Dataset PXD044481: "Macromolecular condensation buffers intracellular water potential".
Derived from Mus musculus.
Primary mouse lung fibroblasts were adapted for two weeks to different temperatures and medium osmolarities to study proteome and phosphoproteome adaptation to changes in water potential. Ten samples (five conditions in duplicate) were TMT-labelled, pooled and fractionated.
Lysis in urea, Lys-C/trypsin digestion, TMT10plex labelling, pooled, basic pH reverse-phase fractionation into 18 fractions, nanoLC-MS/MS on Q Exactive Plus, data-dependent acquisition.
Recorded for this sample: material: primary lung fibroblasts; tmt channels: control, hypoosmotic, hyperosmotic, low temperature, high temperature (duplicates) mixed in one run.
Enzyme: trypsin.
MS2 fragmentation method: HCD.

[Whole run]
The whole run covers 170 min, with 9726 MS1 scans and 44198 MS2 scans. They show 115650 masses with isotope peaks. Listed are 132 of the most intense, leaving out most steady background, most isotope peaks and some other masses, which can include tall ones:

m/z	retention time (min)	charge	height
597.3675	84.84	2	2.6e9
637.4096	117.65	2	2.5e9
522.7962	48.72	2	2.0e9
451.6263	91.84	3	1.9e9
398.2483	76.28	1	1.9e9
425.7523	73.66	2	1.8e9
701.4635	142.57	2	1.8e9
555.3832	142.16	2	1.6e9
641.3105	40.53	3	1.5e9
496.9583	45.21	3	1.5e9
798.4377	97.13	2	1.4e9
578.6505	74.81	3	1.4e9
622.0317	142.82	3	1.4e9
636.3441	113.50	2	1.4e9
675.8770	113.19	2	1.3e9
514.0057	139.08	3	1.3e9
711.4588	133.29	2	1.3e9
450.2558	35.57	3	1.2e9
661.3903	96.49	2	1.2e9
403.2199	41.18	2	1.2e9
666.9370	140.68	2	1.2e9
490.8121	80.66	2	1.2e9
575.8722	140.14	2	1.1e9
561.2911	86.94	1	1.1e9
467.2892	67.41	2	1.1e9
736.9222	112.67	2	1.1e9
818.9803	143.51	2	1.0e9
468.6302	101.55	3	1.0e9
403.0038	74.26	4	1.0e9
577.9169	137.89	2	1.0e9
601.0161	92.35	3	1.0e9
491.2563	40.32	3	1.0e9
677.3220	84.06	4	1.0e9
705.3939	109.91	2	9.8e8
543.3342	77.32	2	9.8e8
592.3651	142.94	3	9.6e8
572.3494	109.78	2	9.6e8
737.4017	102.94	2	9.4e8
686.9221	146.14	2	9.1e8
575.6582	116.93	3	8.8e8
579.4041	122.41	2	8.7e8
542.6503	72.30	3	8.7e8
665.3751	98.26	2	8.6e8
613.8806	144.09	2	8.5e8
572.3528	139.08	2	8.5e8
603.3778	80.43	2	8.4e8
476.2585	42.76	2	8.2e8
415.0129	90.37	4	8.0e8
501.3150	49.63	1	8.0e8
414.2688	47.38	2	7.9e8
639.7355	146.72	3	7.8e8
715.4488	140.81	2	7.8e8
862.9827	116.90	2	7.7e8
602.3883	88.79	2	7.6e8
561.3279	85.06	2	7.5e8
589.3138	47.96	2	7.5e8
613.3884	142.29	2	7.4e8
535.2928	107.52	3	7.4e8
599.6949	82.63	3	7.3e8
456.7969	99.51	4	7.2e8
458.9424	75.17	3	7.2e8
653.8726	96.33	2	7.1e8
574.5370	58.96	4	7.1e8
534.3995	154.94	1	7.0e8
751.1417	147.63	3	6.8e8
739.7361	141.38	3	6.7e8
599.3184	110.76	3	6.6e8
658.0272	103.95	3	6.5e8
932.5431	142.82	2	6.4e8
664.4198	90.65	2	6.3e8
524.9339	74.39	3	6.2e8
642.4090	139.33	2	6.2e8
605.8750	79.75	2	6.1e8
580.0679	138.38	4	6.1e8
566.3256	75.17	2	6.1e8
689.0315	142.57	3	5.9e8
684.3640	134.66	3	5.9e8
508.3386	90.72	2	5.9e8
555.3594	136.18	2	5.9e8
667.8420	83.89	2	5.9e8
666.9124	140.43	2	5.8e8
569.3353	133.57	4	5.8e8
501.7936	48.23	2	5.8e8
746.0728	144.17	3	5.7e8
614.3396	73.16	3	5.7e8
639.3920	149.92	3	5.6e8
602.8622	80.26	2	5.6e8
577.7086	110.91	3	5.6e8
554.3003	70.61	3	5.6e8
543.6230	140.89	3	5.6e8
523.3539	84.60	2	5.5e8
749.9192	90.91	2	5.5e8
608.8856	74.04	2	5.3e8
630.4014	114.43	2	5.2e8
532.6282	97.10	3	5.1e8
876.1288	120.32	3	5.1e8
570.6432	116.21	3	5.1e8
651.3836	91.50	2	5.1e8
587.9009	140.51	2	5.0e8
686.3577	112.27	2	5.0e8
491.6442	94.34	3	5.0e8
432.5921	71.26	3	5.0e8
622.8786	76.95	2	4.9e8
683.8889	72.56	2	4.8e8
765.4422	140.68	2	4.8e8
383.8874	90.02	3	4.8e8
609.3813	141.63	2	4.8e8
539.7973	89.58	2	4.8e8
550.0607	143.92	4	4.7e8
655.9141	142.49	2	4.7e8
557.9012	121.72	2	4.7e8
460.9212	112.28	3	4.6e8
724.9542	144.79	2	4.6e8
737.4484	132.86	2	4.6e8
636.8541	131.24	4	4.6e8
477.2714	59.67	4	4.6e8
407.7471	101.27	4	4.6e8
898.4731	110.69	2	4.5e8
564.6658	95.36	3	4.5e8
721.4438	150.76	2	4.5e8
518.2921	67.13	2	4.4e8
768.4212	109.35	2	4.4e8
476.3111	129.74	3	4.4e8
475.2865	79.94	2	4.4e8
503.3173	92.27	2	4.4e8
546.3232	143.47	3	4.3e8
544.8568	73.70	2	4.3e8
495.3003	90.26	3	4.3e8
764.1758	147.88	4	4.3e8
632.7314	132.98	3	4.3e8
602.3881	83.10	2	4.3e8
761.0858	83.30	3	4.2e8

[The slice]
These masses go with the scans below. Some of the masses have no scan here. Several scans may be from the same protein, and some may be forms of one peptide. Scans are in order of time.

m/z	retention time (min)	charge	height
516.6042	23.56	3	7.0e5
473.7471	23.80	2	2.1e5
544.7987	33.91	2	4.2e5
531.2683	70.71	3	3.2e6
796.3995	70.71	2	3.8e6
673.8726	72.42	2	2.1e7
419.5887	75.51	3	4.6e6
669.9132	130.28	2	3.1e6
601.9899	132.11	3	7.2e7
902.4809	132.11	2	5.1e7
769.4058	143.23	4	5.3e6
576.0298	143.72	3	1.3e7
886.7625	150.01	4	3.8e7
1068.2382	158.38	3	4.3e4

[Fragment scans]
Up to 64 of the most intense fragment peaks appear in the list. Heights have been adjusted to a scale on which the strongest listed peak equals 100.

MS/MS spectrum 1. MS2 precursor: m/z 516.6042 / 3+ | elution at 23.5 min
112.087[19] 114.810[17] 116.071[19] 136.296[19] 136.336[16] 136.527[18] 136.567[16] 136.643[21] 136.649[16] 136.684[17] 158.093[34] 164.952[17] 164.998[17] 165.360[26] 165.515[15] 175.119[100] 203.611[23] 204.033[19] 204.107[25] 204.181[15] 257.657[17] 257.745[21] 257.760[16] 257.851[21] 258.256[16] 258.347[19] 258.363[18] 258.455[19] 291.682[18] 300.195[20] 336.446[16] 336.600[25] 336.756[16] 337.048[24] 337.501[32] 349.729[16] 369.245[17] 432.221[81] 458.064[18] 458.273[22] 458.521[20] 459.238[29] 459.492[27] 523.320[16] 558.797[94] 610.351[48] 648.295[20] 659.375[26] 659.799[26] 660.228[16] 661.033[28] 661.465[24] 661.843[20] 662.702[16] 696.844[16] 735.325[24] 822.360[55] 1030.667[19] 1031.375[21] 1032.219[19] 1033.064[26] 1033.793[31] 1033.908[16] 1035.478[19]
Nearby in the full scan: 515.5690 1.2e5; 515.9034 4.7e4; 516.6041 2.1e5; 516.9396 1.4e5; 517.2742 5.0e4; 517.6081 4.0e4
Fragment assignments: y1+ +R = 175.119, y3+ +QE = 432.221, y5+ +TD = 648.295, y6+ +S = 735.325, y7+ +S = 822.360, b9++ = 558.797, y1-NH3+ = 158.093, b3-NH3+ = 523.320, b4-NH3+ = 610.351, imm R-NH3 = 112.087
Peptide call: (tmt)-RPGSVSSTDQER
How sure: likely, 75%
Also possible: other [unlikely, 25%]
Source protein: Probable E3 ubiquitin-protein ligase IRF2BPL (Irf2bpl, Q8K3X4), if the peptide is right

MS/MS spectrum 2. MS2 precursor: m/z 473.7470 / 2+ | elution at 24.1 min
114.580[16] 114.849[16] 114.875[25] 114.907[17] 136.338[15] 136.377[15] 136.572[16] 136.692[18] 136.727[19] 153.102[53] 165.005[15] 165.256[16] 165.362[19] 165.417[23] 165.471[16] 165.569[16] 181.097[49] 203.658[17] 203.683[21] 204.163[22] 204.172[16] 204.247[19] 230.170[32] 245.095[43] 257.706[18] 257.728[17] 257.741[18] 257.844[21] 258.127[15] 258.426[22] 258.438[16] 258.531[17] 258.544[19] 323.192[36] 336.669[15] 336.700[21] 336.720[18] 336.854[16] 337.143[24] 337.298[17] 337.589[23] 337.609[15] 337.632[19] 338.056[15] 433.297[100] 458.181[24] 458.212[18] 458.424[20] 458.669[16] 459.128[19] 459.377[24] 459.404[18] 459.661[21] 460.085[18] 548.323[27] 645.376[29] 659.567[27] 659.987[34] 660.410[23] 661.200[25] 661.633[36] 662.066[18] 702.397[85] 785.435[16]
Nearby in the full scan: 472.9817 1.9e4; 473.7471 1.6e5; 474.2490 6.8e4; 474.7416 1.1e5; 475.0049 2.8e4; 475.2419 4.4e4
Fragment assignments: nothing assigned
Peptide call: no confident match

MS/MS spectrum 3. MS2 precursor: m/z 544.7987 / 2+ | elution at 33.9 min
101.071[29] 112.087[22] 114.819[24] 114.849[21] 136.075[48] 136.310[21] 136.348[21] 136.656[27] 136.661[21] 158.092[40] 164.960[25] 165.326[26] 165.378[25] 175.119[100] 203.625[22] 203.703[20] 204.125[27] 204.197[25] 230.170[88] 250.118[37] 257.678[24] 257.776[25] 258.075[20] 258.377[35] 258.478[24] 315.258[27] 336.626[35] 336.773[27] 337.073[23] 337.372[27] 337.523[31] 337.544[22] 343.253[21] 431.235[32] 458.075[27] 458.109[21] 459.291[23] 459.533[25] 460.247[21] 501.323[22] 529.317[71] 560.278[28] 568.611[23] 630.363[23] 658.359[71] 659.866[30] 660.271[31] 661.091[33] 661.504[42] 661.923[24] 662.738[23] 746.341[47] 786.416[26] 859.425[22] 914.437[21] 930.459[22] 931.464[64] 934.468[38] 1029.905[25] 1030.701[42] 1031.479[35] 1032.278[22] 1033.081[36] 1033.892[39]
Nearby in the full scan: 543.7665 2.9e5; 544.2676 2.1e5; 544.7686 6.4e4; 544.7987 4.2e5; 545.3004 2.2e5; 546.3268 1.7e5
Fragment assignments: y1+ +R = 175.119, y3+ +QQ = 431.235, y4+ +E = 560.278, y6+ +GE = 746.341, b1+ +(tmt)-L = 343.253, b3+ +GE = 529.317, b4+ +E = 658.359, b5+ +Q = 786.416, y1-NH3+ = 158.092, a1+ = 315.258, a3+ = 501.323, a4+ = 630.363, imm Q = 101.071, imm R-NH3 = 112.087, tag ion = 230.170
Peptide call: (tmt)-LGEEQQR
How sure: probable, 90%
Also possible: none
Source protein: Probable E3 ubiquitin-protein ligase IRF2BPL (Irf2bpl, Q8K3X4)

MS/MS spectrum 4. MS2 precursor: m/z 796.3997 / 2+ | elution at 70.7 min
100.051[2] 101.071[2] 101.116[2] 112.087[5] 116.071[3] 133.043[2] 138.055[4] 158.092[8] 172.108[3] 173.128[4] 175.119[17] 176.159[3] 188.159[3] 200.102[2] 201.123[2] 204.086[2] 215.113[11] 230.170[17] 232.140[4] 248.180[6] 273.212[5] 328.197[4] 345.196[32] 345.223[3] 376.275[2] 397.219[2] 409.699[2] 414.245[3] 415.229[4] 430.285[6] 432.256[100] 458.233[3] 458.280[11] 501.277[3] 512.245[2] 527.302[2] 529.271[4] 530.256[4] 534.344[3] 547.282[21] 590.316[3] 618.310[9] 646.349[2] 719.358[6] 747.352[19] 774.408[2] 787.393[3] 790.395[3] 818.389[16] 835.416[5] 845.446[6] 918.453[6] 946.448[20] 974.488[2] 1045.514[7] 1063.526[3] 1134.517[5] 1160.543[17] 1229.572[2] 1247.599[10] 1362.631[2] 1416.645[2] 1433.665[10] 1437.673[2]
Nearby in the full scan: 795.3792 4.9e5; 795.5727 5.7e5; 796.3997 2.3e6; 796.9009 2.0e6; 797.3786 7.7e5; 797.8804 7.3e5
Fragment assignments: y1+ +R = 175.119, y2+ +G = 232.140, y3+ +L = 345.223, y4+ +S = 432.256, y5+ +N(deam) = 547.282, y6+ +V = 646.349, y7+ +Q = 774.408, y8+ +A = 845.446, y9+ +E = 974.488, y10+ +C(cam) = 1134.517, b1+ +(tmt)-D = 345.196, b2+ +I = 458.280, b3+ +C(cam) = 618.310, b4+ +E = 747.352, b5+ +A = 818.389, b6+ +Q = 946.448, b7+ +V = 1045.514, b8+ +N(deam) = 1160.543, y1-NH3+ = 158.092, y2-NH3+ = 215.113, y3-NH3+ = 328.197, y4-H2O+ = 414.245, y4-NH3+ = 415.229, y5-H2O+ = 529.271, y5-NH3+ = 530.256, b9-H2O+ = 1229.572, a2+ = 430.285, a3+ = 590.316, a4+ = 719.358, a5+ = 790.395, a6+ = 918.453, precursor-H2O++ = 787.393, internal AQ-CO = 172.108, internal SL-CO = 173.128, internal AQ = 200.102, internal SL = 201.123, imm Q = 101.071, imm R-NH3 = 112.087, imm C(cam) = 133.043, tag ion = 230.170
Peptide call: (tmt)-DIC(cam)EAQVN(deam)SLGR
How sure: confident, 99%
Also possible: none
Source protein: Complement C3 (C3, Q2UVX4, Bos taurus), a common contaminant

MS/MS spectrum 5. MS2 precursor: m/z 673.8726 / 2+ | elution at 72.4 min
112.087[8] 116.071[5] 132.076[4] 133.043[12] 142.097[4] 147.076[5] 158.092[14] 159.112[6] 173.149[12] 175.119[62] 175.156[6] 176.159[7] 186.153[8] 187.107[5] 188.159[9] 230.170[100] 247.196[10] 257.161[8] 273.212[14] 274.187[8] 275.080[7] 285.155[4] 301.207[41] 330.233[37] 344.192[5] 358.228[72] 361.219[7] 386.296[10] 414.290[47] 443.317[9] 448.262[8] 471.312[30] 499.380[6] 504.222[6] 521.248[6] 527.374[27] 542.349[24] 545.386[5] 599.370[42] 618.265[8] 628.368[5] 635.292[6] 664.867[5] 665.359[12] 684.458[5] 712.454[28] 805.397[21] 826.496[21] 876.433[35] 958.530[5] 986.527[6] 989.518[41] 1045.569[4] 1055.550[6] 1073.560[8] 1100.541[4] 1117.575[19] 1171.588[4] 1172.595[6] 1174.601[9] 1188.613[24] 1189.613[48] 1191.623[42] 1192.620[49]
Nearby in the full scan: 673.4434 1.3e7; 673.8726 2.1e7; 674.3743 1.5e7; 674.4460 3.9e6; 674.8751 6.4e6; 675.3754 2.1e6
Fragment assignments: y1+ +R = 175.119, y2+ +V = 274.187, y3+ +S = 361.219, y4+ +C(cam) = 521.248, y5+ +N = 635.292, y7+ +GL = 805.397, y8+ +A = 876.433, y9+ +L = 989.518, b1+ +(tmt)-Q = 358.228, b2+ +L = 471.312, b3+ +A = 542.349, b4+ +G = 599.370, b5+ +L = 712.454, b6+ +N = 826.496, b7+ +C(cam) = 986.527, b8+ +S = 1073.560, y1-NH3+ = 158.092, y2-NH3+ = 257.161, y3-NH3+ = 344.192, y4-NH3+ = 504.222, y5-NH3+ = 618.265, b8-H2O+ = 1055.550, a1+ = 330.233, a2+ = 443.317, a5+ = 684.458, a7+ = 958.530, a8+ = 1045.569, precursor-H2O++ = 664.867, precursor-NH3++ = 665.359, internal SV-CO = 159.112, internal SV = 187.107, internal NC(cam) = 275.080, internal GLN = 285.155, imm R-NH3 = 112.087, imm C(cam) = 133.043, tag ion = 230.170
Peptide call: (tmt)-QLAGLNC(cam)SVR
How sure: confident, 99%
Also possible: none
Source protein: Nuclear pore complex protein Nup50 (Nup50, Q9JIH2)

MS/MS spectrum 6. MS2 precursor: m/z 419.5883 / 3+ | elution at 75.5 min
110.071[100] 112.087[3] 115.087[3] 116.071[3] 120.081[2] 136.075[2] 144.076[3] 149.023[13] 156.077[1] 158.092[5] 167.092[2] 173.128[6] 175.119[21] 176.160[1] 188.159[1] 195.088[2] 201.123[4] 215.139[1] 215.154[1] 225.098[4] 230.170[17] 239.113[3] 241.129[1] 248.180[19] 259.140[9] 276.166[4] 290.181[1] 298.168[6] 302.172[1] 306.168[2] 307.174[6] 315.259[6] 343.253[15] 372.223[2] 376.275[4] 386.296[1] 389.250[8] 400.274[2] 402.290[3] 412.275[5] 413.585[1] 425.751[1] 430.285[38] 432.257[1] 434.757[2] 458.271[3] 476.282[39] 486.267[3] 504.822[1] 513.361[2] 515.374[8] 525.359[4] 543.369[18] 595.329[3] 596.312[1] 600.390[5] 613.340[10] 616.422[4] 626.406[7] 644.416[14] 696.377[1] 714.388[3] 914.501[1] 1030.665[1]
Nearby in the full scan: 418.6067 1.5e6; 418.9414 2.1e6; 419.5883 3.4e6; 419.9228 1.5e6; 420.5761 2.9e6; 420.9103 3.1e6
Fragment assignments: y1+ +R = 175.119, y2+ +T = 276.166, y3+ +L = 389.250, y4+ +S = 476.282, y5+ +H = 613.340, y5++ = 307.174, y6+ +T = 714.388, y8+ +SL = 914.501, b1+ +(tmt)-I = 343.253, b2+ +S = 430.285, b3+ +L = 543.369, b4+ +T = 644.416, b6++ +HS = 434.757, y1-NH3+ = 158.092, y2-NH3+ = 259.140, y3-NH3+ = 372.223, y4-H2O+ = 458.271, y5-H2O+ = 595.329, y5-NH3+ = 596.312, y5-H2O++ = 298.168, y6-H2O+ = 696.377, b2-H2O+ = 412.275, b3-H2O+ = 525.359, b4-H2O+ = 626.406, b6-H2O++ = 425.751, a1+ = 315.259, a2+ = 402.290, a3+ = 515.374, a4+ = 616.422, precursor-H2O+++ = 413.585, internal SL-CO = 173.128, internal SL = 201.123, internal LT = 215.139, internal HS = 225.098, internal TH = 239.113, internal SLT = 302.172, imm H = 110.071, imm R-NH3 = 112.087, tag ion = 230.170
Peptide call: (tmt)-ISLTHSLTR
How sure: confident, 99%
Also possible: none
Source protein: Complement C3 (C3, Q2UVX4, Bos taurus), a common contaminant

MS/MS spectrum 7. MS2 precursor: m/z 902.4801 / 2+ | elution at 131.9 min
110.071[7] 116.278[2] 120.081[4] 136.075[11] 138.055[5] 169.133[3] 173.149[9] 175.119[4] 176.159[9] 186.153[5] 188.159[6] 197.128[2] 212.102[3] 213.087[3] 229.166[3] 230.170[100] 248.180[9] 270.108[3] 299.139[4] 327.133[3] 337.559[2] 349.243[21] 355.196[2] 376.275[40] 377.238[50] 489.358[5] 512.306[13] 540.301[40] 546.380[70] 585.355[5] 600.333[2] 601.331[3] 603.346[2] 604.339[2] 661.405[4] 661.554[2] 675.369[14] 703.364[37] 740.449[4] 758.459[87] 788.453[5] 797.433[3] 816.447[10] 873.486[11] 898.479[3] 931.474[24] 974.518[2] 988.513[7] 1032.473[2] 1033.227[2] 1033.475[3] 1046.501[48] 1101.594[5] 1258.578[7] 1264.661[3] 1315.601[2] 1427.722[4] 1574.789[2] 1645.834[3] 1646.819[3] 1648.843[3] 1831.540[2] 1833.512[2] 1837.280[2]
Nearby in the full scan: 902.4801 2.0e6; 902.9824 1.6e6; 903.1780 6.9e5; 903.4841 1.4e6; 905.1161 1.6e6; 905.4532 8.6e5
Fragment assignments: y1+ +K(tmt) = 376.275, y2+ +L = 489.358, y3+ +G = 546.380, y4+ +D = 661.405, y5+ +P = 758.459, y6+ +D = 873.486, y7+ +D = 988.513, y8+ +I = 1101.594, y9+ +Y = 1264.661, y10+ +Y = 1427.722, b1+ +(tmt)-F = 377.238, b2+ +Y = 540.301, b3+ +Y = 703.364, b4+ +I = 816.447, b5+ +D = 931.474, b6+ +D = 1046.501, b8+ +PD = 1258.578, b9+ +G = 1315.601, y5-H2O+ = 740.449, a1+ = 349.243, a2+ = 512.306, a3+ = 675.369, a4+ = 788.453, internal DP = 213.087, internal PDG = 270.108, internal YY-CO = 299.139, internal YY = 327.133, imm F = 120.081, imm Y = 136.075, tag ion = 230.170
Peptide call: (tmt)-FYYIDDPDGLK(tmt)
How sure: confident, 99%
Also possible: none
Source protein: Complement C3 (C3, Q2UVX4, Bos taurus), a common contaminant

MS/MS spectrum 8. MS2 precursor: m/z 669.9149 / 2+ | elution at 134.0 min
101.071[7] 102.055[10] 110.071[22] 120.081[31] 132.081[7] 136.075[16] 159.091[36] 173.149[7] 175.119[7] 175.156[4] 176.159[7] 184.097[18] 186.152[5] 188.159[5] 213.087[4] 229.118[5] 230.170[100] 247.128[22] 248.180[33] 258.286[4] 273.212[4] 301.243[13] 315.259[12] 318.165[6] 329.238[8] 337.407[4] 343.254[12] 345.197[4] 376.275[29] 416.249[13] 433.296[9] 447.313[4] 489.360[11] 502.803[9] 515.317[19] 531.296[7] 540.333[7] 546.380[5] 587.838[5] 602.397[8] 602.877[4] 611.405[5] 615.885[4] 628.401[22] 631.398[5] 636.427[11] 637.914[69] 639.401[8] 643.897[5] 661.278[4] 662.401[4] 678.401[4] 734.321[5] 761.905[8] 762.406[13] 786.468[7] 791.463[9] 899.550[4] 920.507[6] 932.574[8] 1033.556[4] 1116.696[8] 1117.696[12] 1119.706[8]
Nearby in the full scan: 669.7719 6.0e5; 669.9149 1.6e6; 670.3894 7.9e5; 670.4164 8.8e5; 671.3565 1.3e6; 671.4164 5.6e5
Fragment assignments: y1+ +K(tmt) = 376.275, y2+ +L = 489.360, y3+ +F = 636.427, b1+ +(tmt)-L = 343.254, y6-CH4SO+ = 932.574, b3-CH4SO+ = 540.333, b4-CH4SO+ = 639.401, b5-CH4SO+ = 786.468, b6-CH4SO+ = 899.550, a1+ = 315.259, precursor-CH4SO++ = 637.914, imm F = 120.081, tag ion = 230.170
Peptide call: (tmt)-LM(ox)NVFLK(tmt)
How sure: possible, 60%
Also possible: (tmt)-VM(ox)NIFLK(tmt) [unlikely, 25%]
Source protein: Complement C3 (C3, Q2UVX4, Bos taurus), a common contaminant, if the peptide is right

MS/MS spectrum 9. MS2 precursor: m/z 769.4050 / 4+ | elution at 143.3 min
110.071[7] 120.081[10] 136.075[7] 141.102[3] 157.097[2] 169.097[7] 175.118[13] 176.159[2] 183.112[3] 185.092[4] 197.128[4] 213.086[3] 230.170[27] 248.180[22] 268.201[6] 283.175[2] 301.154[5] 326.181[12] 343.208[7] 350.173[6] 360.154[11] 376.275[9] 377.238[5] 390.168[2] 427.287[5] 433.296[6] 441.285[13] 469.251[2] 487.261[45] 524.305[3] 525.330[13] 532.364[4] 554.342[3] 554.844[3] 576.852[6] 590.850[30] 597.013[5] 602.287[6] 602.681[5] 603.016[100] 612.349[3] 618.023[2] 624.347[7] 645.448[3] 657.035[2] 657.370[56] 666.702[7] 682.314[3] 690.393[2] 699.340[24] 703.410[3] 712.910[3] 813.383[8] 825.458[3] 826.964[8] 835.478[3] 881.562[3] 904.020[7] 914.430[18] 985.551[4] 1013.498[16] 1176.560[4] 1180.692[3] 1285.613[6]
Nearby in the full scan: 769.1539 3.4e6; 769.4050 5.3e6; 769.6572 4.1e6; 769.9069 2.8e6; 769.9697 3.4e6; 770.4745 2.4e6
Fragment assignments: y1+ +R = 175.118, y3+ +PA = 343.208, y5+ +GS = 487.261, y6+ +D = 602.287, y7+ +P = 699.340, y7++ = 350.173, y8+ +N = 813.383, y9+ +T = 914.430, y10+ +V = 1013.498, y11+ +Y = 1176.560, b1+ +(tmt)-F = 377.238, b2+ +F = 524.305, b3+ +K(tmt) = 881.562, b3++ = 441.285, b5++ +PA = 525.330, b6+ +M = 1180.692, b6++ = 590.850, b8++ +PF = 712.910, b10++ +DL = 826.964, y3-NH3+ = 326.181, y5-H2O+ = 469.251, y7-NH3+ = 682.314, internal PA-CO = 141.102, internal SP-CO = 157.097, internal PA = 169.097, internal SP = 185.092, internal PD = 213.086, internal PFD = 360.154, imm F = 120.081, imm Y = 136.075, tag ion = 230.170
Peptide call: (tmt)-FFK(tmt)PAMPFDLM(ox)VYVTNPDGSPAR
How sure: confident, 99%
Also possible: none
Source protein: Complement C3 (C3, Q2UVX4, Bos taurus), a common contaminant

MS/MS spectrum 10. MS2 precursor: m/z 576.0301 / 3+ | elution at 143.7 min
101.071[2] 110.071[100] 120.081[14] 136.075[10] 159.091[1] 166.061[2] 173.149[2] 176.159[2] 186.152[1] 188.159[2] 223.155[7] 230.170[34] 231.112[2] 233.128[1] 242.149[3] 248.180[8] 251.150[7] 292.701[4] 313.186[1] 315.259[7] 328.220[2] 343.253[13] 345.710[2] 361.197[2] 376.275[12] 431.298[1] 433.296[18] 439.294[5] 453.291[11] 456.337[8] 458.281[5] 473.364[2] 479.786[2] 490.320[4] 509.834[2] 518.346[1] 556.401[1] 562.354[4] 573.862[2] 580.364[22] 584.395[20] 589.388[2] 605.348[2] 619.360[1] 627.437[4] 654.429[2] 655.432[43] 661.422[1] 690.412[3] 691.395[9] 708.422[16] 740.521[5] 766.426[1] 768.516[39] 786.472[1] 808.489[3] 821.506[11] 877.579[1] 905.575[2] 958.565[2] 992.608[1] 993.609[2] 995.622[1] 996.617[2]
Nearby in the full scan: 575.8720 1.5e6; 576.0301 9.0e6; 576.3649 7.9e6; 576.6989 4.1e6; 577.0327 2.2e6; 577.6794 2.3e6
Fragment assignments: y1+ +K(tmt) = 376.275, y2+ +G = 433.296, y3+ +F = 580.364, y4+ +Q = 708.422, y5+ +L = 821.506, y6+ +H = 958.565, y6++ = 479.786, b1+ +(tmt)-I = 343.253, b2+ +L = 456.337, b3+ +Q = 584.395, b4+ +A = 655.432, b5+ +L = 768.516, b6+ +H = 905.575, b6++ = 453.291, b7++ +L = 509.834, b8++ +Q = 573.862, y3-H2O+ = 562.354, y4-H2O+ = 690.412, y4-NH3+ = 691.395, a1+ = 315.259, a3+ = 556.401, a4+ = 627.437, a5+ = 740.521, a6+ = 877.579, internal LH-CO = 223.155, internal LQ = 242.149, internal LH = 251.150, internal LQA = 313.186, imm Q = 101.071, imm H = 110.071, imm F = 120.081, tag ion = 230.170
Peptide call: (tmt)-ILQALHLQFGK(tmt)
How sure: confident, 99%
Also possible: none
Source protein: Bifunctional UDP-N-acetylglucosamine 2-epimerase/N-acetylmannosamine kinase (Gne, Q91WG8)

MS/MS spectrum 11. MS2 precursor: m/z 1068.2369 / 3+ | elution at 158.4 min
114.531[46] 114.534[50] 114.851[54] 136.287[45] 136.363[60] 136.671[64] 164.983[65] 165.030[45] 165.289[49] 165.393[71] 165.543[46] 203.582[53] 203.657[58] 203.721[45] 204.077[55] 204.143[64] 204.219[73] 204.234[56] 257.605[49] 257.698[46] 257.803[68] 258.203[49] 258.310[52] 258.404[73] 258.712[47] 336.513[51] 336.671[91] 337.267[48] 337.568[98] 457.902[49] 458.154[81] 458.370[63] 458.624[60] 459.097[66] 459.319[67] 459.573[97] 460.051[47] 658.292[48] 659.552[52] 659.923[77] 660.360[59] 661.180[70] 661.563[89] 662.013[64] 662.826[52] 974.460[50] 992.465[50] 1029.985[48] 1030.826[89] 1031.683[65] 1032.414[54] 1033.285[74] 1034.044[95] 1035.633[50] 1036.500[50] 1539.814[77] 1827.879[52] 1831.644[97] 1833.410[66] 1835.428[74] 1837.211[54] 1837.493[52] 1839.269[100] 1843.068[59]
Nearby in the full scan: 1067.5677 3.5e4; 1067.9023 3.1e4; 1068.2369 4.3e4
Fragment assignments: nothing assigned
Peptide call: not identified

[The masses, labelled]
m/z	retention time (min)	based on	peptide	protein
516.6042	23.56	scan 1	(tmt)-RPGSVSSTDQER (uncertain)	Irf2bpl, if the peptide is right
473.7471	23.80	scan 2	unknown	-
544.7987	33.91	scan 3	(tmt)-LGEEQQR	Irf2bpl
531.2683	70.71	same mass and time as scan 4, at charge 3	(tmt)-DIC(cam)EAQVN(deam)SLGR	C3 of Bos taurus, a contaminant
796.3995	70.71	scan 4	(tmt)-DIC(cam)EAQVN(deam)SLGR	C3 of Bos taurus, a contaminant
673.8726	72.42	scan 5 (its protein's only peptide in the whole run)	(tmt)-QLAGLNC(cam)SVR	Nup50 (rests on one peptide)
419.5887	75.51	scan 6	(tmt)-ISLTHSLTR	C3 of Bos taurus, a contaminant
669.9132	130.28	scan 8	(tmt)-LM(ox)NVFLK(tmt) (uncertain)	C3 of Bos taurus, a contaminant, if the peptide is right
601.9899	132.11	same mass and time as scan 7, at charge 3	(tmt)-FYYIDDPDGLK(tmt)	C3 of Bos taurus, a contaminant
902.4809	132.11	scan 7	(tmt)-FYYIDDPDGLK(tmt)	C3 of Bos taurus, a contaminant
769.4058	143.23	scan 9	(tmt)-FFK(tmt)PAMPFDLM(ox)VYVTNPDGSPAR	C3 of Bos taurus, a contaminant
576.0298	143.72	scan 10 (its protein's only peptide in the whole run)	(tmt)-ILQALHLQFGK(tmt)	Gne (rests on one peptide)
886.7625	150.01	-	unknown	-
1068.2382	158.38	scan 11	unknown	-

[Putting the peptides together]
- Scans 4, 6, 7 and 9: 4 peptides of Complement C3 (C3, Q2UVX4, Bos taurus), a common contaminant. These scans cover residues 241-251, 281-289, 362-384 and 1155-1166 of its 1661 residues. Scan 8 may belong here too.